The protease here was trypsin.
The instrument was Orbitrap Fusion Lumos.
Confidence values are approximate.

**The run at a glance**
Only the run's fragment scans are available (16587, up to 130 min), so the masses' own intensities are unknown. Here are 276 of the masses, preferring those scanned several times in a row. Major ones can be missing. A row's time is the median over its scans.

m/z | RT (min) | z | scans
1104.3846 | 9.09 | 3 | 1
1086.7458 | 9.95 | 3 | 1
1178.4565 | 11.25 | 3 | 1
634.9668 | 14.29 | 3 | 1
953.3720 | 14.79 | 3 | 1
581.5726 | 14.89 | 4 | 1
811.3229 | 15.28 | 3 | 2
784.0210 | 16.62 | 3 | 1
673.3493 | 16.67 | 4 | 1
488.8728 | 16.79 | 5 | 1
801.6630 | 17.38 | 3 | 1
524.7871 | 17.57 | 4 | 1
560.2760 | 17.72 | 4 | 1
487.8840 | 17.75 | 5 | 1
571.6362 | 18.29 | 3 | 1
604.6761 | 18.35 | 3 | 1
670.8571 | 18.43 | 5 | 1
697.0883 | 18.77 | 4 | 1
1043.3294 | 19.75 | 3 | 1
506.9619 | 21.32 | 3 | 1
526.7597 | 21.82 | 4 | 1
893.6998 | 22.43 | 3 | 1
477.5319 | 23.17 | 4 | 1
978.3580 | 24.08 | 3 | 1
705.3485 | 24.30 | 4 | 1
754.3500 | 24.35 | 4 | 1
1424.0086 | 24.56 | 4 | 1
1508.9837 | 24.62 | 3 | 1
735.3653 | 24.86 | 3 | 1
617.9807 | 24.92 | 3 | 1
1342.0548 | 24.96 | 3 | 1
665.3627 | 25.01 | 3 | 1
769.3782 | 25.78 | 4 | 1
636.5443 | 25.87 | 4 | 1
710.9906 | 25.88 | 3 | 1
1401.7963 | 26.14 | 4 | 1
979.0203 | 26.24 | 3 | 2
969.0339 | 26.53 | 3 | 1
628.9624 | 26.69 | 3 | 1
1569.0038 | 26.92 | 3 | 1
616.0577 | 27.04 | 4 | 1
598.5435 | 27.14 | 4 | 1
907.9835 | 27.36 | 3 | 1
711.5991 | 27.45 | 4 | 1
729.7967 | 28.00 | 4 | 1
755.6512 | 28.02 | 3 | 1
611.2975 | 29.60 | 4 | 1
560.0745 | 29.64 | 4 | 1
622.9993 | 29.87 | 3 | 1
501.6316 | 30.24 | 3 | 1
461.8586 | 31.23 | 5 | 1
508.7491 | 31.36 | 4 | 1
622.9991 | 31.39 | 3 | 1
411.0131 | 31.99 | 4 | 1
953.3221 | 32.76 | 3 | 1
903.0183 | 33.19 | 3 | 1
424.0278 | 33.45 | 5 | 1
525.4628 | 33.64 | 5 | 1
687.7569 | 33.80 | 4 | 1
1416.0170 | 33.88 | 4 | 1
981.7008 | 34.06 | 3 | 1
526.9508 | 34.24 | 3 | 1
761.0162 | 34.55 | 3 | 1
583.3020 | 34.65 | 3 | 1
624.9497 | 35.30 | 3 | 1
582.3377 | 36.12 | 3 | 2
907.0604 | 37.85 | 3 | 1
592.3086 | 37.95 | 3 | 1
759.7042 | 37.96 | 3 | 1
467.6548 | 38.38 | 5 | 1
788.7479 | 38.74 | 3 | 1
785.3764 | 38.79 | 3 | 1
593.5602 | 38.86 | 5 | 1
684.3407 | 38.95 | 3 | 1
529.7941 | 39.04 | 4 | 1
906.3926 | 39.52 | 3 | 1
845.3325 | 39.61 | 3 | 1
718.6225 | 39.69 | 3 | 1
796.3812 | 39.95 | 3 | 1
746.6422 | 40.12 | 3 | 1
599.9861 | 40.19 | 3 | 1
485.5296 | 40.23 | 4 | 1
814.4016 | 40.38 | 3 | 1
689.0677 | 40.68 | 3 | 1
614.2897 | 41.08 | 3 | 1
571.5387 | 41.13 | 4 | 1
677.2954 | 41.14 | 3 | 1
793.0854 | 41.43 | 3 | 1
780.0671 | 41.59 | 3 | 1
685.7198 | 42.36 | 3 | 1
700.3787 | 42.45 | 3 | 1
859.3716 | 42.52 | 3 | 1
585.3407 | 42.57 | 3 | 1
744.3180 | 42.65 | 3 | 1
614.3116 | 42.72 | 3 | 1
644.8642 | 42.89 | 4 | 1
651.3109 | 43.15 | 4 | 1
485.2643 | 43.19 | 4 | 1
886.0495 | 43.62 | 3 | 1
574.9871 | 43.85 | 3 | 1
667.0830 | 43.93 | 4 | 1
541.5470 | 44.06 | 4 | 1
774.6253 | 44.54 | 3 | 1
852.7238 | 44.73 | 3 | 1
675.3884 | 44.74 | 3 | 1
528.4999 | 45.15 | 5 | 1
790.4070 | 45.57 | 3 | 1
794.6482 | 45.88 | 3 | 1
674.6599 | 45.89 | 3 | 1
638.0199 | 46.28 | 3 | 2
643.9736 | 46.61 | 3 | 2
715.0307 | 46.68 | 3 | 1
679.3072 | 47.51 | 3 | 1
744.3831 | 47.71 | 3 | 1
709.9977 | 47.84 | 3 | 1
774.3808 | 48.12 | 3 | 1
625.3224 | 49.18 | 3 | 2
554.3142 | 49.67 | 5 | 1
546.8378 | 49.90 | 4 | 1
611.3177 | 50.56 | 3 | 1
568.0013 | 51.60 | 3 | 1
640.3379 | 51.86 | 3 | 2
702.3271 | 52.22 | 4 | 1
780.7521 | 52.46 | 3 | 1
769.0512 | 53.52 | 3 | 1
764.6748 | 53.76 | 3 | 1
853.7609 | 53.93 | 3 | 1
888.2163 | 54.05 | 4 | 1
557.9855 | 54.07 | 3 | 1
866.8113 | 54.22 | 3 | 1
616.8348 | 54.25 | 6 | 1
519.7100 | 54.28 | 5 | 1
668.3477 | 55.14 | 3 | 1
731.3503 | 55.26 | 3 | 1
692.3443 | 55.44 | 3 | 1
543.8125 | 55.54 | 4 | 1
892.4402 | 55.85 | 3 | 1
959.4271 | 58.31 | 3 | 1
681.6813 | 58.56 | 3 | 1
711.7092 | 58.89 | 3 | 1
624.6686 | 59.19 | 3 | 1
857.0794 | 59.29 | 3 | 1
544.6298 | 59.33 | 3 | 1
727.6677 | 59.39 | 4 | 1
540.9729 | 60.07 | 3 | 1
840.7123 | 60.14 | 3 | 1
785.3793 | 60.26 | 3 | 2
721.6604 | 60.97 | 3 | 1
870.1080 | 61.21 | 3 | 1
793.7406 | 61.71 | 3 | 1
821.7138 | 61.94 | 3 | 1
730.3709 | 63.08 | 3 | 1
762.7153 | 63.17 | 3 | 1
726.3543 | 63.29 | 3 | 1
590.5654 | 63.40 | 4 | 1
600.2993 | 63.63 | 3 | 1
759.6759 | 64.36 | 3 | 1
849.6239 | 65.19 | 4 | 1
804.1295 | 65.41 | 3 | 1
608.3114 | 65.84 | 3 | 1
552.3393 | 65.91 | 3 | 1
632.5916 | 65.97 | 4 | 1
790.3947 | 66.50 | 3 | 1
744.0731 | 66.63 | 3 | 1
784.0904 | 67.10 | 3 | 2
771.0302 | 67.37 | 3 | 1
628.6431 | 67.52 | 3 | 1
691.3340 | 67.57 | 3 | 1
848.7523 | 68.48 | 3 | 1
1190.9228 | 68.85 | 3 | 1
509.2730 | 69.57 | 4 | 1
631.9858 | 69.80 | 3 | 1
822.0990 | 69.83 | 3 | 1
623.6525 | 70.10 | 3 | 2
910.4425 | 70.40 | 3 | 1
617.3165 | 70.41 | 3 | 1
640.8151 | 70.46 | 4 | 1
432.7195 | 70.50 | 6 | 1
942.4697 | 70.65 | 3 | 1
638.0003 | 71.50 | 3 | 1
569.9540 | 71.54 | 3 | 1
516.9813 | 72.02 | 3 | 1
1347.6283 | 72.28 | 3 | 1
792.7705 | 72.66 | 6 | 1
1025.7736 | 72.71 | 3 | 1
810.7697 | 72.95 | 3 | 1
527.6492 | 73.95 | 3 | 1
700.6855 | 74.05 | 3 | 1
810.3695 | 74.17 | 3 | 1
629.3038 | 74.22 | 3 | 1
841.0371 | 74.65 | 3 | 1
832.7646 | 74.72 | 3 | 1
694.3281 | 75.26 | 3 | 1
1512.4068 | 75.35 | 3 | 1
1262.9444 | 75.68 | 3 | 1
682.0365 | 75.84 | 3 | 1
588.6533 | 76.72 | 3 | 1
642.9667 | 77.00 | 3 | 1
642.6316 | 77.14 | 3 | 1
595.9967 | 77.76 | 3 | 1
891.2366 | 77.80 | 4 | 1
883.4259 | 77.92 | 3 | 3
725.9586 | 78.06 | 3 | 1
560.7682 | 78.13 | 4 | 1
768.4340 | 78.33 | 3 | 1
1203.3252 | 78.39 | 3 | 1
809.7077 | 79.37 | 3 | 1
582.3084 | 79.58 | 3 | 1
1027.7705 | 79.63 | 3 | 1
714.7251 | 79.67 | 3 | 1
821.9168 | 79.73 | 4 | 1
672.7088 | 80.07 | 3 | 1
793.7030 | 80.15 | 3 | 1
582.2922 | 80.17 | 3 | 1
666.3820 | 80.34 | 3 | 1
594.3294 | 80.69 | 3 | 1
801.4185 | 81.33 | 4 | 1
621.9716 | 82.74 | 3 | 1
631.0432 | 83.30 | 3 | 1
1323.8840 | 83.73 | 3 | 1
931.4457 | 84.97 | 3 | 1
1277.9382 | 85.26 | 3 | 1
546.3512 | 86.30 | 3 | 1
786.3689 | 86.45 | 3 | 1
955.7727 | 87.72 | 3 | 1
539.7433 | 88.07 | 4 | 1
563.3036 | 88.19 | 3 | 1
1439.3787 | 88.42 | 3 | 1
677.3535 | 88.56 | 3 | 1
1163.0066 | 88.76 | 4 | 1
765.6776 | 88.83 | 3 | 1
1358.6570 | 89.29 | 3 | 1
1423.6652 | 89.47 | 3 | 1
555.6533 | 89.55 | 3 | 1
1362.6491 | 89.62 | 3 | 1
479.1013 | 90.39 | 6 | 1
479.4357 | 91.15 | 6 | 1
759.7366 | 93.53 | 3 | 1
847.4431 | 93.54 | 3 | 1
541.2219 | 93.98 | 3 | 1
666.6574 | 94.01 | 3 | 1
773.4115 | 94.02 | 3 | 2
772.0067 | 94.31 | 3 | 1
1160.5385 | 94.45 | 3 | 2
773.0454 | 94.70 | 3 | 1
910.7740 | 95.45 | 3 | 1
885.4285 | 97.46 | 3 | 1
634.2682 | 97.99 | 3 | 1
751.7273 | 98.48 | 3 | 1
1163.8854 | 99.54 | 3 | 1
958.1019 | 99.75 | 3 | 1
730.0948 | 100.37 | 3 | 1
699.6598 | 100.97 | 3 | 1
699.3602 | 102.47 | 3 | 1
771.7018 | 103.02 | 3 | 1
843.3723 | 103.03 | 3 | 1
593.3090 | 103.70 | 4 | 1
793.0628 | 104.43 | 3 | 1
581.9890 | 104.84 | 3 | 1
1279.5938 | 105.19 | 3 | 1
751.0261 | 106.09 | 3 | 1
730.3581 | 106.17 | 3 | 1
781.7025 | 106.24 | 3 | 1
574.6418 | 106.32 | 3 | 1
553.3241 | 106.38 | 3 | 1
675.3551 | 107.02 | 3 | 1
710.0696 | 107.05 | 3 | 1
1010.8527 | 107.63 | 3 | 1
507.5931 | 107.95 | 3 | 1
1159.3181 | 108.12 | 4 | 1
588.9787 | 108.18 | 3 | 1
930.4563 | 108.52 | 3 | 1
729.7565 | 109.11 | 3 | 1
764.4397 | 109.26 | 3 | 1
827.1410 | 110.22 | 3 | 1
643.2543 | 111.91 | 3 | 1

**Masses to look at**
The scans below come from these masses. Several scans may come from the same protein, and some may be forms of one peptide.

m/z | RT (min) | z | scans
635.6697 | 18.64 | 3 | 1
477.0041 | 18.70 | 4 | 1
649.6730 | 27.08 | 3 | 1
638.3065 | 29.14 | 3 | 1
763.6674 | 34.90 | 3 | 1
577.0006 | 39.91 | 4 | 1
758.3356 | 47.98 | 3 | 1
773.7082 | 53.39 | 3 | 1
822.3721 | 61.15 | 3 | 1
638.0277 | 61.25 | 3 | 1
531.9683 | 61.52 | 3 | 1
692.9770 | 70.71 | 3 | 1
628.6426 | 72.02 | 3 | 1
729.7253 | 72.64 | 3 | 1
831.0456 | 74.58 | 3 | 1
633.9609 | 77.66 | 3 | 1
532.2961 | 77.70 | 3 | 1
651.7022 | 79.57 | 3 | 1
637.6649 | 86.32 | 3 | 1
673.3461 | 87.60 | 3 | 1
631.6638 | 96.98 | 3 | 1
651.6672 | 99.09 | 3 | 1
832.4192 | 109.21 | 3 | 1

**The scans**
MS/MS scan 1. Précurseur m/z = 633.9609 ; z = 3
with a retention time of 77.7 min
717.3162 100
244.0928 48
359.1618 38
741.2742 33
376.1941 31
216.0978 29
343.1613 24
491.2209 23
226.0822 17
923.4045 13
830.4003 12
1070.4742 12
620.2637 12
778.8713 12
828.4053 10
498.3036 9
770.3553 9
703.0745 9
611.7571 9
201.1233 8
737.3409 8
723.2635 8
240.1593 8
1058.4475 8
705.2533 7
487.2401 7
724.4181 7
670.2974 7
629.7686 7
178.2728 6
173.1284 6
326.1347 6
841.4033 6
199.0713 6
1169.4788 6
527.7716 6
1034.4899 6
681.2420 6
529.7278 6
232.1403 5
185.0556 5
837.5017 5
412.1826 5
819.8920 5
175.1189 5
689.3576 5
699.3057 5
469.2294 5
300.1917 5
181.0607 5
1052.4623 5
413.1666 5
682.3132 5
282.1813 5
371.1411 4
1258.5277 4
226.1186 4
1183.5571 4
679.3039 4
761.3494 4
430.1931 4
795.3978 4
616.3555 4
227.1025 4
Peptide: NEVSLVAEGFLPEDGSGR with an aluminium ion in place of three protons (+23.958 Da); the site is not settled (probable, 90%)
Peak labels: {"internal SL-CO": 173.1284, "y1": 175.1189, "internal SL": 201.1233, "a2": 216.0978, "b2-H2O": 226.0822, "internal PE": 227.1025, "y2": 232.1403, "b2": 244.0928, "internal VSL-H2O": 282.1813, "internal VSL": 300.1917, "b3-NH3": 326.1347, "b3": 343.1613, "y7(2+)": 359.1618, "y4": 376.1941, "b4-H2O": 412.1826, "b4-NH3": 413.1666, "b4": 430.1931, "y5": 491.2209, "y6": 620.2637, "y12(2+)": 629.7686, "y13-H2O(2+)": 670.2974, "y13(2+)": 679.3039, "y7-H2O": 699.3057, "y7": 717.3162, "y15-H2O(2+)": 770.3553, "y16-H2O(2+)": 819.8920, "y8": 830.4003, "b9": 923.4045, "y10": 1034.4899, "b10-H2O": 1052.4623, "b10": 1070.4742, "y11-H2O": 1169.4788, "b11": 1183.5571, "y12": 1258.5277}

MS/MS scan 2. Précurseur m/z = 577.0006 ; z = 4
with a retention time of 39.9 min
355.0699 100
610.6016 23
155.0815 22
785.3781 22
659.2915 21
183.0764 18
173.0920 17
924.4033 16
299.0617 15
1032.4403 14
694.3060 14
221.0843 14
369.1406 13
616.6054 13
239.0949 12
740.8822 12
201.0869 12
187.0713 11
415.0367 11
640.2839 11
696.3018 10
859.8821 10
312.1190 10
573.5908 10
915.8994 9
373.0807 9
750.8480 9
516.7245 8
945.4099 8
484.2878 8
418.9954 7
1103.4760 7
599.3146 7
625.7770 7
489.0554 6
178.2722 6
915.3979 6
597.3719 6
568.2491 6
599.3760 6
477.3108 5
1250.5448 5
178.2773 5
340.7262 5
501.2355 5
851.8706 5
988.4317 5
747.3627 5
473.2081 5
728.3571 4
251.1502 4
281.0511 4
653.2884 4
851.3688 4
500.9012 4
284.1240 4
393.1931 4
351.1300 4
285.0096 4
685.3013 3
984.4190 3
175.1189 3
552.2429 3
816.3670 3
Peptide: EAEGAEW[Dioxidation]LHFASC[Carbamidomethyl]GEDHTVK (probable, 90%)
Peak labels: {"a2": 173.0920, "b2-H2O": 183.0764, "internal EG": 187.0713, "b2": 201.0869, "internal LH": 251.1502, "b3-H2O": 312.1190, "b4-H2O": 369.1406, "y7(2+)": 393.1931, "y8(2+)": 473.2081, "y4": 484.2878, "y13(3+)": 500.9012, "y13(3+) M+1": 501.2355, "y9(2+)": 516.7245, "y10(2+)": 552.2429, "y14(3+)": 573.5908, "y5": 599.3146, "y15(3+)": 616.6054, "y11(2+)": 625.7770, "y16(3+)": 640.2839, "y17(3+)": 659.2915, "y12-H2O(2+)": 685.3013, "y12(2+)": 694.3060, "y6": 728.3571, "y13(2+)": 750.8480, "y7": 785.3781, "y14-NH3(2+)": 851.3688, "y14-NH3(2+) M+1": 851.8706, "y14(2+)": 859.8821, "y15-H2O(2+)": 915.3979, "y15-NH3(2+)": 915.8994, "y15(2+)": 924.4033, "y8": 945.4099, "y17(2+)": 988.4317, "y9": 1032.4403, "y10": 1103.4760, "y11": 1250.5448}

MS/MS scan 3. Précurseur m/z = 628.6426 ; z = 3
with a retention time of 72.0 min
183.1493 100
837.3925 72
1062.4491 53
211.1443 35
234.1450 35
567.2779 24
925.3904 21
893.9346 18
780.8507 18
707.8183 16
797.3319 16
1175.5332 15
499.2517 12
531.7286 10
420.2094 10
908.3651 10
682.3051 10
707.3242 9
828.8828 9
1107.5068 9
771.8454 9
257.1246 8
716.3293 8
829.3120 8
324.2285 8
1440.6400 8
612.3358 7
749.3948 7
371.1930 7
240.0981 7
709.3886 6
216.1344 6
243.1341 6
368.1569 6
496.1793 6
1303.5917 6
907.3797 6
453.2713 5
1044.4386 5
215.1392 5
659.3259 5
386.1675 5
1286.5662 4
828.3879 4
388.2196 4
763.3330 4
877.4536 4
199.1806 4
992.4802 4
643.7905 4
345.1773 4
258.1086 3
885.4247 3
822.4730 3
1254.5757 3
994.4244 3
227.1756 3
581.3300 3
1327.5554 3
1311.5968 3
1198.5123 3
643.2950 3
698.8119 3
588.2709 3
Peptide: PILEQQIHQDDFGESK (confident, 99%)
Peak labels: {"a2": 183.1493, "internal IL-CO": 199.1806, "b2": 211.1443, "internal LE-CO": 215.1392, "y2-H2O": 216.1344, "internal IL": 227.1756, "y2": 234.1450, "internal EQ-H2O": 240.0981, "internal LE": 243.1341, "internal QQ": 257.1246, "internal EQ": 258.1086, "b3": 324.2285, "y3-H2O": 345.1773, "internal EQQ-H2O": 368.1569, "internal LEQ": 371.1930, "internal EQQ": 386.1675, "y4": 420.2094, "b4": 453.2713, "internal HQDD": 496.1793, "internal LEQQ": 499.2517, "y9(2+)": 531.7286, "y5": 567.2779, "b5": 581.3300, "y10(2+)": 588.2709, "y11-H2O(2+)": 643.2950, "y11-NH3(2+)": 643.7905, "b11(2+)": 659.3259, "y6": 682.3051, "y12-H2O(2+)": 707.3242, "y12-NH3(2+)": 707.8183, "b6": 709.3886, "y12(2+)": 716.3293, "y13-H2O(2+)": 771.8454, "y13(2+)": 780.8507, "y7": 797.3319, "b7": 822.4730, "y14-H2O(2+)": 828.3879, "y14-NH3(2+)": 828.8828, "y14(2+)": 837.3925, "y15-NH3(2+)": 885.4247, "y15(2+)": 893.9346, "y8-H2O": 907.3797, "y8-NH3": 908.3651, "y8": 925.3904, "y9-H2O": 1044.4386, "y9": 1062.4491, "y10": 1175.5332, "y11-NH3": 1286.5662, "y11": 1303.5917}

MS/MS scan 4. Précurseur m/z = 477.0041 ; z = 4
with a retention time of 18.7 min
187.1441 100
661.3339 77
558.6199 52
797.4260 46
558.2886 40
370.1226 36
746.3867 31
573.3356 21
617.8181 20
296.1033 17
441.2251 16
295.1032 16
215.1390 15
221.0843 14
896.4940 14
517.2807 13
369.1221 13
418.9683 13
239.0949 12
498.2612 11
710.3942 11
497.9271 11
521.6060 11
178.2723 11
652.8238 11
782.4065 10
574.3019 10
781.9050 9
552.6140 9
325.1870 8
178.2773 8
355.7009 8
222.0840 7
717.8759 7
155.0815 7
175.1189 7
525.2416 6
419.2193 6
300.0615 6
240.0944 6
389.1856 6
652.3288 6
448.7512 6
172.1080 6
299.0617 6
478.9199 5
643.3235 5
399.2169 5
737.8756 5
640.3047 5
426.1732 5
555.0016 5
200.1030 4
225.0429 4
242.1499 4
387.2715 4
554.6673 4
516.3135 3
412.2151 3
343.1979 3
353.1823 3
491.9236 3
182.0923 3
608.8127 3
Peptide: TLQAGLSSNHVSHGEVLR (confident, 99%)
Peak labels: {"internal QA-CO": 172.1080, "y1": 175.1189, "a2": 187.1441, "internal QA": 200.1030, "b2": 215.1390, "internal LQ": 242.1499, "b3-H2O": 325.1870, "b3": 343.1979, "y6(2+)": 355.7009, "y3": 387.2715, "y7(2+)": 399.2169, "y11(3+)": 412.2151, "internal SSNH": 426.1732, "y12(3+)": 441.2251, "y8(2+)": 448.7512, "y13(3+)": 478.9199, "y14(3+)": 497.9271, "y14(3+) M+1": 498.2612, "y4": 516.3135, "y9(2+)": 517.2807, "y15(3+)": 521.6060, "y5": 573.3356, "y10(2+)": 574.3019, "y11-H2O(2+)": 608.8127, "y11(2+)": 617.8181, "y12-H2O(2+)": 652.3288, "y12-NH3(2+)": 652.8238, "y12(2+)": 661.3339, "y6": 710.3942, "y13(2+)": 717.8759, "y14-NH3(2+)": 737.8756, "y14(2+)": 746.3867, "y15(2+)": 781.9050, "y15(2+) M+1": 782.4065, "y7": 797.4260, "y8": 896.4940}

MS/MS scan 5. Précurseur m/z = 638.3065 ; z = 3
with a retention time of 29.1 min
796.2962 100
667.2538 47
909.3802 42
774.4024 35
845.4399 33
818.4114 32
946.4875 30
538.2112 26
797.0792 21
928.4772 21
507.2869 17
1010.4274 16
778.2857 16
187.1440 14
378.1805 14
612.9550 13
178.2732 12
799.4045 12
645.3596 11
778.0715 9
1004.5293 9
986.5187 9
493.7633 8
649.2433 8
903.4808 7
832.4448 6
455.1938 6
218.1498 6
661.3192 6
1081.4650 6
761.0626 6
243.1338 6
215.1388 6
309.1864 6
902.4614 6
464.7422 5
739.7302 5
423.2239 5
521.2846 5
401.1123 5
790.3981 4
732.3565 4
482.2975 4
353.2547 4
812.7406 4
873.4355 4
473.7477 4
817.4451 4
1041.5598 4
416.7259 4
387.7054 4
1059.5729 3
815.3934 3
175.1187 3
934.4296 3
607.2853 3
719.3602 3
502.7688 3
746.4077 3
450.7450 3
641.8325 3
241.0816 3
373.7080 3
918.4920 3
Peptide: AVLHSVEGGEC[Carbamidomethyl]EEEIVR (probable, 90%)
Peak labels: {"y1": 175.1187, "y6(2+)": 387.7054, "b9-H2O(2+)": 416.7259, "y5": 645.3596, "y6": 774.4024, "y7": 934.4296}

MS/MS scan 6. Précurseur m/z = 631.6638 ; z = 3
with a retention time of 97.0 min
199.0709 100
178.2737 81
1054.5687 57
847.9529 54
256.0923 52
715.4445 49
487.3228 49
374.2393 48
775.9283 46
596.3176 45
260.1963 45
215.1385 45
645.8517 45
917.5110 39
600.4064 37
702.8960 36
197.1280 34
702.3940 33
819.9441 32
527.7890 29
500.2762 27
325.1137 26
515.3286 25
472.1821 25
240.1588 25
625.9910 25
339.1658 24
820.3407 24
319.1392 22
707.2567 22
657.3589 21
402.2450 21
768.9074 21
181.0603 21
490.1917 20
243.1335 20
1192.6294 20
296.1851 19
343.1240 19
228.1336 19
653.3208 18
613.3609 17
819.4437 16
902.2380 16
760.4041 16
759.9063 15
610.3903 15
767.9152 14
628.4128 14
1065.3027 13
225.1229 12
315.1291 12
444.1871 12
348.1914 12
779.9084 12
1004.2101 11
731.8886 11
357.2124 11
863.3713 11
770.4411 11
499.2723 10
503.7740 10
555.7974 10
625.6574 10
Peptide: T[Dehydrated]DGSFLVHHFLSFYLK (possible, 50%) or TD[Dehydrated]GSFLVHHFLSFYLK (possible, 40%)
Peak labels for the first candidate: {"b2-H2O": 181.0603, "b2": 199.0709, "b3": 256.0923, "y2": 260.1963, "a4": 315.1291, "b4-H2O": 325.1137, "b4": 343.1240, "internal SFL": 348.1914, "b5-H2O": 472.1821, "b5": 490.1917, "y8(2+)": 527.7890, "y9(2+)": 596.3176, "prec-H2O(3+)": 625.6574, "y10(2+)": 645.8517, "b12-H2O(2+)": 653.3208, "y5": 657.3589, "y11(2+)": 702.3940, "y11(2+) M+1": 702.8960, "y6": 770.4411, "y12(2+)": 775.9283, "y13(2+)": 819.4437, "y13(2+) M+1": 819.9441, "y14(2+)": 847.9529, "y7": 917.5110, "y8": 1054.5687}

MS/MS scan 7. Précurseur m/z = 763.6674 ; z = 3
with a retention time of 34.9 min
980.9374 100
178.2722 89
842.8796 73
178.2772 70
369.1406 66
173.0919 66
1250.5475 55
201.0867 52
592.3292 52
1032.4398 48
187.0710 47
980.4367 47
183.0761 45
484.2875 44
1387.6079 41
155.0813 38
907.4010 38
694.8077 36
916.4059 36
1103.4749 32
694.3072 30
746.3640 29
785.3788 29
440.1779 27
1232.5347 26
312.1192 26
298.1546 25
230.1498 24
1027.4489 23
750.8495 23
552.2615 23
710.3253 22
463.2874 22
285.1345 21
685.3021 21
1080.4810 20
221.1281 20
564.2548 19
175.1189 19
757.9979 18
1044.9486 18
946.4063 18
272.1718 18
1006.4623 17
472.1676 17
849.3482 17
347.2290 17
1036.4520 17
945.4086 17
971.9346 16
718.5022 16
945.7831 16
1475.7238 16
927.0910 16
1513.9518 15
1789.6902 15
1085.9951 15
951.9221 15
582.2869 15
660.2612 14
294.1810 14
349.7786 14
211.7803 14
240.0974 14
Compared with scan 2, this peptide measures about 15.99 Da lighter. Shared peaks include scan 2's y4, y7, y8, y9, y10, y11, y12(2+) and y13(2+). Shifted by that mass, divided by the ion's charge: scan 2's y15(2+) to 916.4059, y17(2+) to 980.4367.
Peptide: EAEGAEW[Oxidation]LHFASC[Carbamidomethyl]GEDHTVK (likely, 75%)
Peak labels: {"a2": 173.0919, "b2-H2O": 183.0761, "internal EG": 187.0710, "b2": 201.0867, "internal HF": 285.1345, "b3-H2O": 312.1192, "y3": 347.2290, "b4-H2O": 369.1406, "b5-H2O": 440.1779, "y4": 484.2875, "y5-NH3": 582.2869, "y12-H2O(2+)": 685.3021, "y12(2+)": 694.3072, "y12(2+) M+1": 694.8077, "y13(2+)": 750.8495, "prec-NH3(3+)": 757.9979, "y7": 785.3788, "y14-H2O(2+)": 842.8796, "y15-H2O(2+)": 907.4010, "y15(2+)": 916.4059, "y8": 945.4086, "y8 M+1": 946.4063, "y16(2+)": 951.9221, "y17(2+)": 980.4367, "y17(2+) M+1": 980.9374, "y9": 1032.4398, "y18-NH3(2+)": 1036.4520, "y18(2+)": 1044.9486, "y19(2+)": 1080.4810, "y10": 1103.4749, "y11-H2O": 1232.5347, "y11": 1250.5475, "y12": 1387.6079}

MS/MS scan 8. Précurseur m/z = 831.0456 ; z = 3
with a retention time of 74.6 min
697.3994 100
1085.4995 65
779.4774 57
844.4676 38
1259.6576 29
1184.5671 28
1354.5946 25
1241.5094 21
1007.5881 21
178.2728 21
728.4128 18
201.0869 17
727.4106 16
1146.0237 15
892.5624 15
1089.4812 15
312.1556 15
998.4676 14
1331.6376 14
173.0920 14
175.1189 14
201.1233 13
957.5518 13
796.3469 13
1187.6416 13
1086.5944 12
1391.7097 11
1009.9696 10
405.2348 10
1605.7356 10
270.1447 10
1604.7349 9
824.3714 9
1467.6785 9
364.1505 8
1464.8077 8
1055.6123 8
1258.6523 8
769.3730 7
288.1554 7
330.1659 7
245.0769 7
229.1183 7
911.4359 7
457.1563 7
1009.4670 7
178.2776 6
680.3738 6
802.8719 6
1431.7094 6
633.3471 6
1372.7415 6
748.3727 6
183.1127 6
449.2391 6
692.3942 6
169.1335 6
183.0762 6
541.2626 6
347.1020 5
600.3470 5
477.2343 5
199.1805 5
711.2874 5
Peptide: [Acetyl]-SALC[Carbamidomethyl]GEQVHILGC[Carbamidomethyl]EVSEEEFR (unlikely, 35%)
Peak labels: {"a2": 173.0920, "y1": 175.1189, "b2-H2O": 183.0762, "b2": 201.0869, "y6": 796.3469, "y13(2+)": 802.8719, "y17(2+)": 1009.4670, "y17(2+) M+1": 1009.9696, "y18(2+)": 1089.4812, "y19(2+)": 1146.0237, "y10": 1241.5094, "y11": 1354.5946, "b13": 1467.6785, "y13": 1604.7349, "y13 M+1": 1605.7356}

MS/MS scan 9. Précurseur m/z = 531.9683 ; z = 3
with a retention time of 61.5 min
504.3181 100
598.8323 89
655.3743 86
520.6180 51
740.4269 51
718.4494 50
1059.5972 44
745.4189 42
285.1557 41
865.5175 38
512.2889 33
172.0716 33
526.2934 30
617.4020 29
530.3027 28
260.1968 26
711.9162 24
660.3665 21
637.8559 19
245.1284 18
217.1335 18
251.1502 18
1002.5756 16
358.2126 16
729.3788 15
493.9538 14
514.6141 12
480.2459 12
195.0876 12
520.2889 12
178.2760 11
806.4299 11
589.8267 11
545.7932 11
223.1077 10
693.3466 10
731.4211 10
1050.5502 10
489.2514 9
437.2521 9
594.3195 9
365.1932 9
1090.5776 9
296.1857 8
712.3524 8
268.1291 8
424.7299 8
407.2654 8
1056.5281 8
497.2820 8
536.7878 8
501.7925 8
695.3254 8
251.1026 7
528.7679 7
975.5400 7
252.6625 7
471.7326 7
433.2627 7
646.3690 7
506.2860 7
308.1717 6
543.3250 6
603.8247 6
Peptide: NGLLHGHFTLPFLK (confident, 99%)
Peak labels: {"b2": 172.0716, "internal HG": 195.0876, "internal PF-CO": 217.1335, "internal PF": 245.1284, "internal LH": 251.1502, "y4(2+)": 252.6625, "y2": 260.1968, "b3-NH3": 268.1291, "b3": 285.1557, "internal LHG": 308.1717, "internal LPF": 358.2126, "b7(2+)": 365.1932, "y3": 407.2654, "y7(2+)": 433.2627, "y11(3+)": 437.2521, "b9-H2O(2+)": 480.2459, "b9(2+)": 489.2514, "y13(3+)": 493.9538, "y8(2+)": 501.7925, "y4": 504.3181, "prec-NH3(3+)": 526.2934, "y9(2+)": 530.3027, "b10-H2O(2+)": 536.7878, "b10(2+)": 545.7932, "y10-H2O(2+)": 589.8267, "b11(2+)": 594.3195, "y10(2+)": 598.8323, "y5": 617.4020, "y11-H2O(2+)": 646.3690, "y11(2+)": 655.3743, "y12(2+)": 711.9162, "b7-NH3": 712.3524, "y6": 718.4494, "b7": 729.3788, "y13-H2O(2+)": 731.4211, "y13(2+)": 740.4269, "y7": 865.5175, "y8": 1002.5756, "y9": 1059.5972, "b10": 1090.5776}

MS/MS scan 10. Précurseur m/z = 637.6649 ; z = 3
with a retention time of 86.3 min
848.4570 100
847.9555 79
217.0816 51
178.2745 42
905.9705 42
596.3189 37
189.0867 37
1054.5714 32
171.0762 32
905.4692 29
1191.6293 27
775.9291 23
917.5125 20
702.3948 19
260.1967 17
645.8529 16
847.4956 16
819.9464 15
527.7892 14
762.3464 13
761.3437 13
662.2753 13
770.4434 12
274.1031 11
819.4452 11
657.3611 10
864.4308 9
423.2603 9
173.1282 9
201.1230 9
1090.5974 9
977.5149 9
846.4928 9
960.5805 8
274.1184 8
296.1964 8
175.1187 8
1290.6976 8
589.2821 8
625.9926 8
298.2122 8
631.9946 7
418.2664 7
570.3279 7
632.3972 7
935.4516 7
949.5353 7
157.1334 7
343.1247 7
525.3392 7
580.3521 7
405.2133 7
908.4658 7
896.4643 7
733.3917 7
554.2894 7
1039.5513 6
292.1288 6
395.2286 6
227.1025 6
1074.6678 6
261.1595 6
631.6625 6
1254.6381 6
Peptide: TDGSFLVHHFLSFYLK (confident, 99%)
Peak labels: {"internal LS-CO": 173.1282, "a2": 189.0867, "internal LS": 201.1230, "b2": 217.0816, "y2": 260.1967, "internal FL": 261.1595, "b3": 274.1031, "internal GSF-H2O": 274.1184, "internal GSF": 292.1288, "b4-H2O": 343.1247, "internal GSFL": 405.2133, "y3": 423.2603, "y8(2+)": 527.7892, "y4": 570.3279, "y9(2+)": 596.3189, "prec-H2O(3+)": 631.6625, "prec-NH3(3+)": 631.9946, "y10(2+)": 645.8529, "y5": 657.3611, "y11(2+)": 702.3948, "y6": 770.4434, "y12(2+)": 775.9291, "y13(2+)": 819.4452, "y13(2+) M+1": 819.9464, "y14(2+)": 847.9555, "y14(2+) M+1": 848.4570, "y15-H2O(2+)": 896.4643, "y15(2+)": 905.4692, "y15(2+) M+1": 905.9705, "y7": 917.5125, "y8": 1054.5714, "y9": 1191.6293, "y10": 1290.6976}

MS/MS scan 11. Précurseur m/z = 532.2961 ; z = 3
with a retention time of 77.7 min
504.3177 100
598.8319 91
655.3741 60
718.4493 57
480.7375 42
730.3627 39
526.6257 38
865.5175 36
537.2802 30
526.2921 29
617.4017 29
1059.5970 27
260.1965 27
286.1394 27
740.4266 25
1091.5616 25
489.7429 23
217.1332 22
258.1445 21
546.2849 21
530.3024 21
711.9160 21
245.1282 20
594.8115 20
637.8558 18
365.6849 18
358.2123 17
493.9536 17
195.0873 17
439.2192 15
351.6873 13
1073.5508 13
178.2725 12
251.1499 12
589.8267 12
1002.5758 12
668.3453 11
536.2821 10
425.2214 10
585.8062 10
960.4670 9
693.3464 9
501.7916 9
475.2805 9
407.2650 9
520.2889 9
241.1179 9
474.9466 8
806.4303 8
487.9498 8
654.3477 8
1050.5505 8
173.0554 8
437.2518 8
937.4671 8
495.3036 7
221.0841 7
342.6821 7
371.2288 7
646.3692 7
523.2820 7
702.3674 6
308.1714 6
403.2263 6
Against scan 9, this peptide measures about 0.98 Da heavier. The peaks in common include that scan's y9, y9(2+), y10(2+), y11(2+), y11(3+), y12(2+), y13(2+) and y13(3+). Shifted by that mass, divided by the ion's charge: scan 9's b2 to 173.0554, b3 to 286.1394, b7 to 730.3627, b7(2+) to 365.6849, b9(2+) to 489.7429.
Peptide: N[Deamidated]GLLHGHFTLPFLK (confident, 99%)
Peak labels: {"b2": 173.0554, "internal HG": 195.0873, "internal PF-CO": 217.1332, "internal PF": 245.1282, "internal LH": 251.1499, "a3": 258.1445, "y2": 260.1965, "b3": 286.1394, "internal LHG": 308.1714, "internal LPF": 358.2123, "b7(2+)": 365.6849, "y3": 407.2650, "y11(3+)": 437.2518, "b8(2+)": 439.2192, "y12(3+)": 474.9466, "y12(3+) M+1": 475.2805, "b9-H2O(2+)": 480.7375, "b9(2+)": 489.7429, "y13(3+)": 493.9536, "y8(2+)": 501.7916, "y4": 504.3177, "prec-H2O(3+)": 526.2921, "prec-NH3(3+)": 526.6257, "y9(2+)": 530.3024, "b5": 536.2821, "b10-H2O(2+)": 537.2802, "b10(2+)": 546.2849, "b11-H2O(2+)": 585.8062, "y10-H2O(2+)": 589.8267, "b11(2+)": 594.8115, "y10(2+)": 598.8319, "y5": 617.4017, "y11-H2O(2+)": 646.3692, "y11(2+)": 655.3741, "b12(2+)": 668.3453, "a7": 702.3674, "y12(2+)": 711.9160, "y6": 718.4493, "b7": 730.3627, "y13(2+)": 740.4266, "y7": 865.5175, "b9-H2O": 960.4670, "y8": 1002.5758, "y9": 1059.5970, "b10-H2O": 1073.5508, "b10": 1091.5616}

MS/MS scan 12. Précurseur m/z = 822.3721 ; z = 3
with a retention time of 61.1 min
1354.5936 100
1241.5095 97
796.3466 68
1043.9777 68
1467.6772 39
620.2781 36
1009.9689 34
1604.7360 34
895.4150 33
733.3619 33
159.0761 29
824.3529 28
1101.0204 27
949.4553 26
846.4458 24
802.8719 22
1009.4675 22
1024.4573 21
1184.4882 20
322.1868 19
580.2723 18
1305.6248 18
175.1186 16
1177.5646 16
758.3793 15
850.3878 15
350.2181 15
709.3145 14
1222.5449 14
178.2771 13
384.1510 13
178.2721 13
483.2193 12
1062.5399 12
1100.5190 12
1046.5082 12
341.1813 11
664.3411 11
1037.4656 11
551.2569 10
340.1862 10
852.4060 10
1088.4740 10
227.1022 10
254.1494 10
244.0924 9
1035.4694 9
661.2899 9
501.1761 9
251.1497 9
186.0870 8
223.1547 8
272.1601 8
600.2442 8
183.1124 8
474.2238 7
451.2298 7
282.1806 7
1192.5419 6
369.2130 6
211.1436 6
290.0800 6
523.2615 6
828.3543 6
Peptide: unidentified

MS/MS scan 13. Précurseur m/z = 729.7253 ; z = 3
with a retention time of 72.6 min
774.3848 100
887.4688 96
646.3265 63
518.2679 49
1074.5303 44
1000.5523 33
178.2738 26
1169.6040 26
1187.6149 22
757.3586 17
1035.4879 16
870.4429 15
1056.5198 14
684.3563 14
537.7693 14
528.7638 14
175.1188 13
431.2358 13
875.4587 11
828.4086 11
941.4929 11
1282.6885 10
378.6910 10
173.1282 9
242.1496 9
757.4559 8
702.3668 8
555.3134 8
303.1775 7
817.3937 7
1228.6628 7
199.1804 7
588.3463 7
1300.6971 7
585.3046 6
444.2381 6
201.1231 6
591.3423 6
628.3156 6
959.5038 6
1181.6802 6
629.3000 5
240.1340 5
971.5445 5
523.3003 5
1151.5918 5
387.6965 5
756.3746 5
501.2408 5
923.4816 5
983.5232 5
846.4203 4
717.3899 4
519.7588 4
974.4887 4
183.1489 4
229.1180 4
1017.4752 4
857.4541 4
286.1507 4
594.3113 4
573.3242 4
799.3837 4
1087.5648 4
Peptide: M[Oxidation]IKEQIEWLIEHK[Acetyl]YIR (possible, 40%)
Peak labels: {"y1": 175.1188, "internal QI": 242.1496, "y6(2+)": 444.2381, "b4-NH3": 501.2408, "b4": 518.2679, "b8-H2O(2+)": 528.7638, "b8(2+)": 537.7693, "b9-H2O(2+)": 585.3046, "b9(2+)": 594.3113, "b5-H2O": 628.3156, "b5-NH3": 629.3000, "b5": 646.3265, "b7-H2O": 870.4429, "y6": 887.4688, "b14-H2O(2+)": 941.4929, "y7-NH3": 983.5232, "y7": 1000.5523, "b8-H2O": 1056.5198, "b8": 1074.5303, "b9-H2O": 1169.6040, "b9": 1187.6149, "b10-H2O": 1282.6885, "b10": 1300.6971}

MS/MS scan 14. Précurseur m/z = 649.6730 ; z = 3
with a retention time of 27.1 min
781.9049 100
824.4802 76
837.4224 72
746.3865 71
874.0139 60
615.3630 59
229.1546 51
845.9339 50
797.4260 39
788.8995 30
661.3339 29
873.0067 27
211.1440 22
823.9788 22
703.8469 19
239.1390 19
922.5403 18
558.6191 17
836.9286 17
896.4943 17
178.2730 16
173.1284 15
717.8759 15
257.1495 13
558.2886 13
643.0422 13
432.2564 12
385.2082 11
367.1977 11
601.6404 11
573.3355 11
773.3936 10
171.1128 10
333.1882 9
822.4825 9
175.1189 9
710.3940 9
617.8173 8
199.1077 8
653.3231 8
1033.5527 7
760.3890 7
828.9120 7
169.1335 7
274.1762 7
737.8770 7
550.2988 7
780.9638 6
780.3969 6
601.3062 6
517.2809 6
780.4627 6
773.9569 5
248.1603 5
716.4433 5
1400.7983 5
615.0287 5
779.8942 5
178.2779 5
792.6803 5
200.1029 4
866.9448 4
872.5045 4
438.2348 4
Compared with scan 4, the neutral mass is about 42.01 Da heavier. Shared peaks include that scan's y7, y8, y9(2+), y11(2+), y12(2+), y13(2+), y14(2+) and y15(2+). Shifted by that mass: that scan's b2 to 257.1495, b3 to 385.2082.
Peptide: [Acetyl]-TLQAGLSSNHVSHGEVLR (possible, 55%)
Peak labels: {"internal GL": 171.1128, "y1": 175.1189, "internal QA": 200.1029, "a2": 229.1546, "b2-H2O": 239.1390, "b2": 257.1495, "b3-H2O": 367.1977, "b3": 385.2082, "b4-H2O": 438.2348, "y9(2+)": 517.2809, "y5": 573.3355, "y11(2+)": 617.8173, "y12(2+)": 661.3339, "y6": 710.3940, "y13(2+)": 717.8759, "y14-NH3(2+)": 737.8770, "y14(2+)": 746.3865, "y15-NH3(2+)": 773.3936, "y7-NH3": 780.3969, "y15(2+)": 781.9049, "y7": 797.4260, "y16-H2O(2+)": 836.9286, "y16-NH3(2+)": 837.4224, "y16(2+)": 845.9339, "y8": 896.4943, "y9": 1033.5527}

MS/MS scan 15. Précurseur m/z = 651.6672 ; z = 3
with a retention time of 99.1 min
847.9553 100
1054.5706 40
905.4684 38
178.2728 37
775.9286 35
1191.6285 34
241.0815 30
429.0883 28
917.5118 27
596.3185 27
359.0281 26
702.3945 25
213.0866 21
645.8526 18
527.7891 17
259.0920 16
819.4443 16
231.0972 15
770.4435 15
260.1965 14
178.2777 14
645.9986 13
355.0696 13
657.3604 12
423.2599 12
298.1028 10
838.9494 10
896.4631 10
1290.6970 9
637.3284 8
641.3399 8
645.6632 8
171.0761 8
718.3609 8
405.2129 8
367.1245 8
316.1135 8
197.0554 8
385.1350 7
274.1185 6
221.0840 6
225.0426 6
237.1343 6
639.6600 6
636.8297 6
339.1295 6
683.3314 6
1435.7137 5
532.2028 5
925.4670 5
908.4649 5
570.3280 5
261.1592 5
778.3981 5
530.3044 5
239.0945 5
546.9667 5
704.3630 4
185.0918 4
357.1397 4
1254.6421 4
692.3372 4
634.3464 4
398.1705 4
Relative to scan 10, this peptide measures about 42.01 Da heavier. Shared peaks include scan 10's y9(2+), y10, y10(2+), y11(2+), y12(2+), y13(2+), y14(2+) and y15(2+). Moved by the same mass: scan 10's b2 to 259.0920, b3 to 316.1135.
Peptide: [Acetyl]-TDGSFLVHHFLSFYLK (likely, 70%)
Peak labels: {"a2": 231.0972, "internal VH": 237.1343, "b2-H2O": 241.0815, "b2": 259.0920, "y2": 260.1965, "internal FL": 261.1592, "b3-H2O": 298.1028, "b3": 316.1135, "b4-H2O": 385.1350, "internal SFY": 398.1705, "internal GSFL": 405.2129, "y3": 423.2599, "y8(2+)": 527.7891, "b5-H2O": 532.2028, "y4": 570.3280, "y9(2+)": 596.3185, "prec-H2O(3+)": 645.6632, "y10(2+)": 645.8526, "prec-NH3(3+)": 645.9986, "y5": 657.3604, "b12-H2O(2+)": 683.3314, "b12(2+)": 692.3372, "y11(2+)": 702.3945, "y6": 770.4435, "y12(2+)": 775.9286, "y13(2+)": 819.4443, "y14-H2O(2+)": 838.9494, "y14(2+)": 847.9553, "y15-H2O(2+)": 896.4631, "y15(2+)": 905.4684, "y7": 917.5118, "y8": 1054.5706, "y9": 1191.6285, "y10": 1290.6970}

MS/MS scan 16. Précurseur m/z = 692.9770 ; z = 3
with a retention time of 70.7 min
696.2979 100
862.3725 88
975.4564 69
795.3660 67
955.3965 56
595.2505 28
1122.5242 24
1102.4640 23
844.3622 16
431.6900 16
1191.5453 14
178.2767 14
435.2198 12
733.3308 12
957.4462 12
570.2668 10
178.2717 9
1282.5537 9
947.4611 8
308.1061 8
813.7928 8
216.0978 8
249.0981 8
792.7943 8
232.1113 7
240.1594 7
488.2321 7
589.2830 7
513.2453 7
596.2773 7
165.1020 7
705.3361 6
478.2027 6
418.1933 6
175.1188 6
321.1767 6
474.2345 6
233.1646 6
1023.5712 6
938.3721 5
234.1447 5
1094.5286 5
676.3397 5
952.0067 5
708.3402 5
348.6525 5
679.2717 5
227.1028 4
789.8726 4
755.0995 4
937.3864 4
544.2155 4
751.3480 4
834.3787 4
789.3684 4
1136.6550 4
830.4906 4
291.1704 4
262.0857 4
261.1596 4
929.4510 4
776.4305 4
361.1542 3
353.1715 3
Peptide: [Acetyl]-LYGHGYEIFC[Carbamidomethyl]VTC[Carbamidomethyl]NSSK (possible, 60%)
Peak labels: {"internal IF-CO": 233.1646, "y2": 234.1447, "internal IF": 261.1596, "internal TC[Carbamidomethyl]": 262.0857, "a2": 291.1704, "internal FC[Carbamidomethyl]": 308.1061, "y3": 321.1767, "y6(2+)": 348.6525, "internal C[Carbamidomethyl]VT": 361.1542, "y4-NH3": 418.1933, "b7(2+)": 431.6900, "y4": 435.2198, "y8(2+)": 478.2027, "b8(2+)": 488.2321, "b4": 513.2453, "b5": 570.2668, "y5": 595.2505, "y6-NH3": 679.2717, "y6": 696.2979, "a6": 705.3361, "b6": 733.3308, "y7": 795.3660, "a7": 834.3787, "b7-H2O": 844.3622, "b7": 862.3725, "y8-H2O": 937.3864, "y8-NH3": 938.3721, "a8": 947.4611, "y8": 955.3965, "b8-H2O": 957.4462, "b8": 975.4564, "a9": 1094.5286, "y9": 1102.4640, "b9": 1122.5242, "b10": 1282.5537}

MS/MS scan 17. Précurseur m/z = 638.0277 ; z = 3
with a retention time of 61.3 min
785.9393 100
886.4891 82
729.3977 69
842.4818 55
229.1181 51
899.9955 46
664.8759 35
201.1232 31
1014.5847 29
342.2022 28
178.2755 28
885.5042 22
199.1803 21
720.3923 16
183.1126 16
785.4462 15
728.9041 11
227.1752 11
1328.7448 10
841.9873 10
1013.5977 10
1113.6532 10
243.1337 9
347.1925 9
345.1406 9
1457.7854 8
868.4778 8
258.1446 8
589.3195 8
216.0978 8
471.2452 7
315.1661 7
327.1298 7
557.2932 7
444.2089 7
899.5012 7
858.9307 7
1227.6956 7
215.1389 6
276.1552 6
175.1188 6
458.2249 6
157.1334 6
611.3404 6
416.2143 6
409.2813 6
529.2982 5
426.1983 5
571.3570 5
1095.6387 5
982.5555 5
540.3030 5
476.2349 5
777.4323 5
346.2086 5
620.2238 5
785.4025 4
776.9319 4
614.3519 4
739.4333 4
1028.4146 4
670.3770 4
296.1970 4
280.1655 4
Peptide: LDIIETNVKPSILEAQ[Deamidated]K (confident, 99%)
Peak labels: {"internal II-CO": 199.1803, "a2": 201.1232, "internal IE-CO": 215.1389, "internal TN": 216.0978, "internal II": 227.1752, "b2": 229.1181, "internal IE": 243.1337, "y2-H2O": 258.1446, "y2": 276.1552, "internal TNV": 315.1661, "internal ETN-H2O": 327.1298, "b3": 342.2022, "internal ETN": 345.1406, "y3": 347.1925, "internal ETNV": 444.2089, "y4-H2O": 458.2249, "internal DIIE": 471.2452, "y4": 476.2349, "internal PSILE": 540.3030, "y5": 589.3195, "internal PSILEA": 611.3404, "y11(2+)": 614.3519, "y12(2+)": 664.8759, "y13-H2O(2+)": 720.3923, "y13(2+)": 729.3977, "y14-H2O(2+)": 776.9319, "y14-NH3(2+)": 777.4323, "y14(2+)": 785.9393, "y15(2+)": 842.4818, "y8-H2O": 868.4778, "y8": 886.4891, "y16(2+)": 899.9955, "y9": 1014.5847, "y10-H2O": 1095.6387, "y10": 1113.6532, "y11": 1227.6956, "y12": 1328.7448, "y13": 1457.7854}

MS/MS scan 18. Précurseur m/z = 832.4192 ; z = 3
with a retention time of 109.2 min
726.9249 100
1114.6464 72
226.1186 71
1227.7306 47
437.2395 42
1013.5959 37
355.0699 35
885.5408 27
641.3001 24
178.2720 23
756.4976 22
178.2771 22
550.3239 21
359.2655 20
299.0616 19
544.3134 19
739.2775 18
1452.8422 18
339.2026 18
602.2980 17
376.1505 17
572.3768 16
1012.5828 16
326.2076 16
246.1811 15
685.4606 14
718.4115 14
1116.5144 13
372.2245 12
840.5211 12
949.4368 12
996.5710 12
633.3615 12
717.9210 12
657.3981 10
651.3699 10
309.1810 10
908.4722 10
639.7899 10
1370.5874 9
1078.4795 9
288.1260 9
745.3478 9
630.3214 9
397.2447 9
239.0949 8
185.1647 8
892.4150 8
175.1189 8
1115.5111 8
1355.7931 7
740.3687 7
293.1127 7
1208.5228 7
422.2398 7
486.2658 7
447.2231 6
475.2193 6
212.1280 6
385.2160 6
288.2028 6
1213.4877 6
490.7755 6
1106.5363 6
Peptide: [Acetyl]-LLQFIQNIIYEEGFDGSNPQK (unlikely, 35%)
Peak labels: {"y3": 372.2245, "b3": 397.2447, "y9(2+)": 475.2193, "y4": 486.2658, "b4": 544.3134, "y6": 630.3214, "b5": 657.3981, "y7": 745.3478, "y8": 892.4150, "y9": 949.4368, "b8": 1012.5828, "y10": 1078.4795, "y12": 1370.5874}

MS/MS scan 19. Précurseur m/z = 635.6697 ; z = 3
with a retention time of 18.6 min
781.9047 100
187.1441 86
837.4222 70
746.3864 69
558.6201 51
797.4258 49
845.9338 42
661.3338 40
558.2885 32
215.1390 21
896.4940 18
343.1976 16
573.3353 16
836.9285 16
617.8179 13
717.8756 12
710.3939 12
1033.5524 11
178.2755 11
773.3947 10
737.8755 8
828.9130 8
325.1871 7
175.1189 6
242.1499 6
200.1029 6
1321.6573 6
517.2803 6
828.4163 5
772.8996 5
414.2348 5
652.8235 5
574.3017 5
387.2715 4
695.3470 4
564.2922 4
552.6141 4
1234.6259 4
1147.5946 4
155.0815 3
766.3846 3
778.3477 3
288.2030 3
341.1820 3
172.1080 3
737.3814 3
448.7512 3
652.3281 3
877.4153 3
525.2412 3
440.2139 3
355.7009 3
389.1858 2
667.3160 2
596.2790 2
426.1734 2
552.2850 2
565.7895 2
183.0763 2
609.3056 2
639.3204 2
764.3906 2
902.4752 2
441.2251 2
Same neutral mass as scan 4, in a different charge state and at about the same time. Recurring here: scan 4's y8(2+), y9(2+), y10(2+), y11(2+), y12(2+), y13(2+), y14(2+) and y15(2+).
Peptide: TLQAGLSSNHVSHGEVLR (confident, 99%)
Peak labels: {"internal QA-CO": 172.1080, "y1": 175.1189, "a2": 187.1441, "internal QA": 200.1029, "b2": 215.1390, "internal LQ": 242.1499, "y2": 288.2030, "b3-H2O": 325.1871, "b3": 343.1976, "y6(2+)": 355.7009, "y3": 387.2715, "b4": 414.2348, "internal SSNH": 426.1734, "y8(2+)": 448.7512, "y9(2+)": 517.2803, "y16(3+)": 564.2922, "y10-NH3(2+)": 565.7895, "y5": 573.3353, "y10(2+)": 574.3017, "y11-NH3(2+)": 609.3056, "y11(2+)": 617.8179, "y12-H2O(2+)": 652.3281, "y12-NH3(2+)": 652.8235, "y12(2+)": 661.3338, "b14(2+)": 695.3470, "y6": 710.3939, "y13(2+)": 717.8756, "y14-H2O(2+)": 737.3814, "y14-NH3(2+)": 737.8755, "y14(2+)": 746.3864, "y15-H2O(2+)": 772.8996, "y15-NH3(2+)": 773.3947, "y15(2+)": 781.9047, "y7": 797.4258, "y16-H2O(2+)": 836.9285, "y16-NH3(2+)": 837.4222, "y16(2+)": 845.9338, "y8": 896.4940, "y17(2+)": 902.4752, "y9": 1033.5524, "y10": 1147.5946, "y11": 1234.6259, "y12": 1321.6573}

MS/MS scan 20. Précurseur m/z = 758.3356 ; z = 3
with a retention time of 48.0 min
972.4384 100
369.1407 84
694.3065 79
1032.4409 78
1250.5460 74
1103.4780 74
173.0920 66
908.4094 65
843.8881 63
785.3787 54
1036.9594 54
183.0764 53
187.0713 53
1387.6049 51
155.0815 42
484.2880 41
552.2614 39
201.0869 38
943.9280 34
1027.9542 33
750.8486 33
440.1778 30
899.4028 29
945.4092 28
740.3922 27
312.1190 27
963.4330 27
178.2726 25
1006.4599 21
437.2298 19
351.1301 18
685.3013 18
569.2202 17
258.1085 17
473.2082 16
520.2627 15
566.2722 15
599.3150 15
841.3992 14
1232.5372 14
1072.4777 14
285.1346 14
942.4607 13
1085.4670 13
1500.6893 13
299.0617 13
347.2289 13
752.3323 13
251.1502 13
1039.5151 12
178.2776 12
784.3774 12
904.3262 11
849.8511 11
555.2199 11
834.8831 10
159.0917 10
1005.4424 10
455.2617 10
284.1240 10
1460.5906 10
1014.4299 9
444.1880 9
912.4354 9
Relative to scan 2, this peptide measures about 31.99 Da lighter. Shared peaks include that scan's y7, y8, y8(2+), y9, y10, y11, y12(2+) and y13(2+). Moved by the same mass, divided by the ion's charge: that scan's y14(2+) to 843.8881, y15(2+) to 908.4094, y17(2+) to 972.4384.
Peptide: EAEGAEWLHFASC[Carbamidomethyl]GEDHTVK (confident, 99%)
Peak labels: {"W immonium": 159.0917, "a2": 173.0920, "b2-H2O": 183.0764, "internal EG": 187.0713, "b2": 201.0869, "internal LH": 251.1502, "internal AEG": 258.1085, "internal HF": 285.1346, "b3-H2O": 312.1190, "y3": 347.2289, "b4-H2O": 369.1407, "internal WLH": 437.2298, "b5-H2O": 440.1778, "internal GAEW": 444.1880, "y8(2+)": 473.2082, "y4": 484.2880, "internal EWLH": 566.2722, "b6-H2O": 569.2202, "y5": 599.3150, "y12-H2O(2+)": 685.3013, "y12(2+)": 694.3065, "y13(2+)": 750.8486, "prec-H2O(3+)": 752.3323, "y7": 785.3787, "y14-H2O(2+)": 834.8831, "y14(2+)": 843.8881, "y15-H2O(2+)": 899.4028, "y15(2+)": 908.4094, "y16(2+)": 943.9280, "y8": 945.4092, "y17-H2O(2+)": 963.4330, "y17(2+)": 972.4384, "b9-H2O": 1005.4424, "y18-H2O(2+)": 1027.9542, "y9": 1032.4409, "y18(2+)": 1036.9594, "y19(2+)": 1072.4777, "y10-H2O": 1085.4670, "y10": 1103.4780, "y11-H2O": 1232.5372, "y11": 1250.5460, "y12": 1387.6049, "y13": 1500.6893}

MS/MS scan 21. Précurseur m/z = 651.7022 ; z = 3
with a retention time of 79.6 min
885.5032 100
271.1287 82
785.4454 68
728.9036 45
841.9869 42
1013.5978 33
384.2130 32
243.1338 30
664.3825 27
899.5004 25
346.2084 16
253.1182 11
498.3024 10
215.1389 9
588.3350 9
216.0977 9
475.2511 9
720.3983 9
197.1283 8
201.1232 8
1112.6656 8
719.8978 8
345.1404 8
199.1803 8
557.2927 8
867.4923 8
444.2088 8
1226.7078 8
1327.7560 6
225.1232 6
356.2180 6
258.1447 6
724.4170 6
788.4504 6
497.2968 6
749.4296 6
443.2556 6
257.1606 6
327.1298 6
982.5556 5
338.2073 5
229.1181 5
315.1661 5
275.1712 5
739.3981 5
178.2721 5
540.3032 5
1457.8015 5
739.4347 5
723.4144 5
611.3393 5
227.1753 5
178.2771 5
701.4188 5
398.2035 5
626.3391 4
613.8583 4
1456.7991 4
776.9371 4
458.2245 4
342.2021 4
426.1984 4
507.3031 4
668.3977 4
Peptide: [Acetyl]-LDIIETNVKPSILEAQK (likely, 75%)
Peak labels: {"internal II-CO": 199.1803, "internal SI": 201.1232, "internal TN": 216.0977, "internal II": 227.1753, "internal DI": 229.1181, "a2": 243.1338, "b2-H2O": 253.1182, "y2-H2O": 257.1606, "y2-NH3": 258.1447, "b2": 271.1287, "y2": 275.1712, "internal TNV": 315.1661, "internal ETN-H2O": 327.1298, "internal DII": 342.2021, "internal ETN": 345.1404, "y3": 346.2084, "a3": 356.2180, "b3": 384.2130, "y8(2+)": 443.2556, "internal ETNV": 444.2088, "y4-NH3": 458.2245, "y4": 475.2511, "b4": 497.2968, "y9-H2O(2+)": 498.3024, "y9(2+)": 507.3031, "internal PSILE": 540.3032, "y5": 588.3350, "internal PSILEA": 611.3393, "y11(2+)": 613.8583, "b5": 626.3391, "y12(2+)": 664.3825, "y6": 701.4188, "y13-H2O(2+)": 719.8978, "y13-H2O(2+) M+1": 720.3983, "y13(2+)": 728.9036, "y14-NH3(2+)": 776.9371, "y14(2+)": 785.4454, "y7": 788.4504, "y15(2+)": 841.9869, "y8-H2O": 867.4923, "y8": 885.5032, "y16(2+)": 899.5004, "y9": 1013.5978, "y10": 1112.6656, "y11": 1226.7078, "y12": 1327.7560, "y13": 1456.7991, "y13 M+1": 1457.8015}

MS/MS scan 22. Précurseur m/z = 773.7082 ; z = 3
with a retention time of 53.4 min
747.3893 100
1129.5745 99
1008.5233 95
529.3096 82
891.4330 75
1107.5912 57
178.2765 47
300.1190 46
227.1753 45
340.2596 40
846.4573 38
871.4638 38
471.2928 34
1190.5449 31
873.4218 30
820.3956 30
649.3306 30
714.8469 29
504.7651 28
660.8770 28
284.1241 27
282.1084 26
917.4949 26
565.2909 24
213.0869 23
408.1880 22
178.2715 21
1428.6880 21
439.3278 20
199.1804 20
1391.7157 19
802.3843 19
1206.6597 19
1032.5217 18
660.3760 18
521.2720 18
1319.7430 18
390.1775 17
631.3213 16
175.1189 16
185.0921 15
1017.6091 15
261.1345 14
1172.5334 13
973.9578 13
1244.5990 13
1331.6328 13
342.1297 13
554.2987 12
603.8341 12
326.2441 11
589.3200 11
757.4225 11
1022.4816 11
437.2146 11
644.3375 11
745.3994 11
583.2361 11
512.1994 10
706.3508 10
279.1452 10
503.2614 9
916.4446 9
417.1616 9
Peptide: [Acetyl]-VHELQGNAPSDPDAVSAEEALK (probable, 85%)
Peak labels: {"internal PS": 185.0921, "internal DP": 213.0869, "b2": 279.1452, "internal PSD-H2O": 282.1084, "internal PDA": 284.1241, "internal PSD": 300.1190, "b3-H2O": 390.1775, "b3": 408.1880, "internal SAEE": 417.1616, "b8-H2O(2+)": 437.2146, "b4-H2O": 503.2614, "internal PSDPD": 512.1994, "b4": 521.2720, "y11(2+)": 565.2909, "internal PSDPDA": 583.2361, "y5": 589.3200, "b5-H2O": 631.3213, "b5": 649.3306, "b6": 706.3508, "y14(2+)": 714.8469, "y7": 747.3893, "b7-H2O": 802.3843, "b7": 820.3956, "y8": 846.4573, "b8-H2O": 873.4218, "b8": 891.4330, "y9": 917.4949, "y10": 1032.5217, "y11": 1129.5745, "b11-H2O": 1172.5334, "b11": 1190.5449, "y12": 1244.5990, "y13": 1331.6328, "y14": 1428.6880}

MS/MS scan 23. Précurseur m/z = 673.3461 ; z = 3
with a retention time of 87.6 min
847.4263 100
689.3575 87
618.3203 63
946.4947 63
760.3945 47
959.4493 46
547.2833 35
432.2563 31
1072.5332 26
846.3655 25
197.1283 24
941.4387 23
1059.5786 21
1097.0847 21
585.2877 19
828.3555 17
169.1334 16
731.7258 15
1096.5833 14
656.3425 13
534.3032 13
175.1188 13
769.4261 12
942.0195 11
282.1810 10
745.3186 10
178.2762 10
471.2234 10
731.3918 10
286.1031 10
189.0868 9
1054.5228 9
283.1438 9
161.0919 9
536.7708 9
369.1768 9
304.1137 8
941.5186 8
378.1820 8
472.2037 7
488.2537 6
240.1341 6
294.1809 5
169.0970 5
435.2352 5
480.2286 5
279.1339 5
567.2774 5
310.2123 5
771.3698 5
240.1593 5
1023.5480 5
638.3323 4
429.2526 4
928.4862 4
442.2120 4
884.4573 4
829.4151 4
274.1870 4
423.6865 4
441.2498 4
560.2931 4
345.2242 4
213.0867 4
Peptide: TSDPALC[Carbamidomethyl]TLIVSAAADSAVR (confident, 99%)
Peak labels: {"a2": 161.0919, "internal PA": 169.0970, "y1": 175.1188, "b2": 189.0868, "internal DP": 213.0867, "y2": 274.1870, "internal PAL": 282.1810, "b3-H2O": 286.1031, "b3": 304.1137, "y3": 345.2242, "y4": 432.2563, "internal PALC[Carbamidomethyl]": 442.2120, "b5": 472.2037, "internal LC[Carbamidomethyl]TL": 488.2537, "y5": 547.2833, "b6-H2O": 567.2774, "b6": 585.2877, "y6": 618.3203, "internal PALC[Carbamidomethyl]TL": 656.3425, "y7": 689.3575, "b7": 745.3186, "y8": 760.3945, "b8-H2O": 828.3555, "y9-H2O": 829.4151, "b8": 846.3655, "y9": 847.4263, "y10-H2O": 928.4862, "b9-H2O": 941.4387, "y10": 946.4947, "b9": 959.4493, "b10-H2O": 1054.5228, "y11": 1059.5786, "b10": 1072.5332}

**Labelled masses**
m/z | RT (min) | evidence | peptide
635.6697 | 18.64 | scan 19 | TLQAGLSSNHVSHGEVLR
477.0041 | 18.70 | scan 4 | TLQAGLSSNHVSHGEVLR
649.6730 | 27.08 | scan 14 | [Acetyl]-TLQAGLSSNHVSHGEVLR (uncertain)
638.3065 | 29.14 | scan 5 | AVLHSVEGGEC[Carbamidomethyl]EEEIVR
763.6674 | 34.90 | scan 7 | EAEGAEW[Oxidation]LHFASC[Carbamidomethyl]GEDHTVK (uncertain)
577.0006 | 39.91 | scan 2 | EAEGAEW[Dioxidation]LHFASC[Carbamidomethyl]GEDHTVK
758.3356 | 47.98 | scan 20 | EAEGAEWLHFASC[Carbamidomethyl]GEDHTVK
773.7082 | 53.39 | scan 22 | [Acetyl]-VHELQGNAPSDPDAVSAEEALK
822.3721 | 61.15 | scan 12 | unassigned
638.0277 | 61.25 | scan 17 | LDIIETNVKPSILEAQ[Deamidated]K
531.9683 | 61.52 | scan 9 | NGLLHGHFTLPFLK
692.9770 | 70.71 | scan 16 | [Acetyl]-LYGHGYEIFC[Carbamidomethyl]VTC[Carbamidomethyl]NSSK (uncertain)
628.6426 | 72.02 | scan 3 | PILEQQIHQDDFGESK
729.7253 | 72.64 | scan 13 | M[Oxidation]IKEQIEWLIEHK[Acetyl]YIR (only a guess)
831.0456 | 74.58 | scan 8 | [Acetyl]-SALC[Carbamidomethyl]GEQVHILGC[Carbamidomethyl]EVSEEEFR (only a guess)
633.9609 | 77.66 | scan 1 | NEVSLVAEGFLPEDGSGR with an aluminium ion in place of three protons (+23.958 Da) (unlocalised)
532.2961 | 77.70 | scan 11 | N[Deamidated]GLLHGHFTLPFLK
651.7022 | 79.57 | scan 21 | [Acetyl]-LDIIETNVKPSILEAQK (uncertain)
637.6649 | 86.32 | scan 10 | TDGSFLVHHFLSFYLK
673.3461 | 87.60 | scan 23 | TSDPALC[Carbamidomethyl]TLIVSAAADSAVR
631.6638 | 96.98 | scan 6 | T[Dehydrated]DGSFLVHHFLSFYLK (site uncertain)
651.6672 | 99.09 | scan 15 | [Acetyl]-TDGSFLVHHFLSFYLK (uncertain)
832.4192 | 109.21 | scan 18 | [Acetyl]-LLQFIQNIIYEEGFDGSNPQK (only a guess)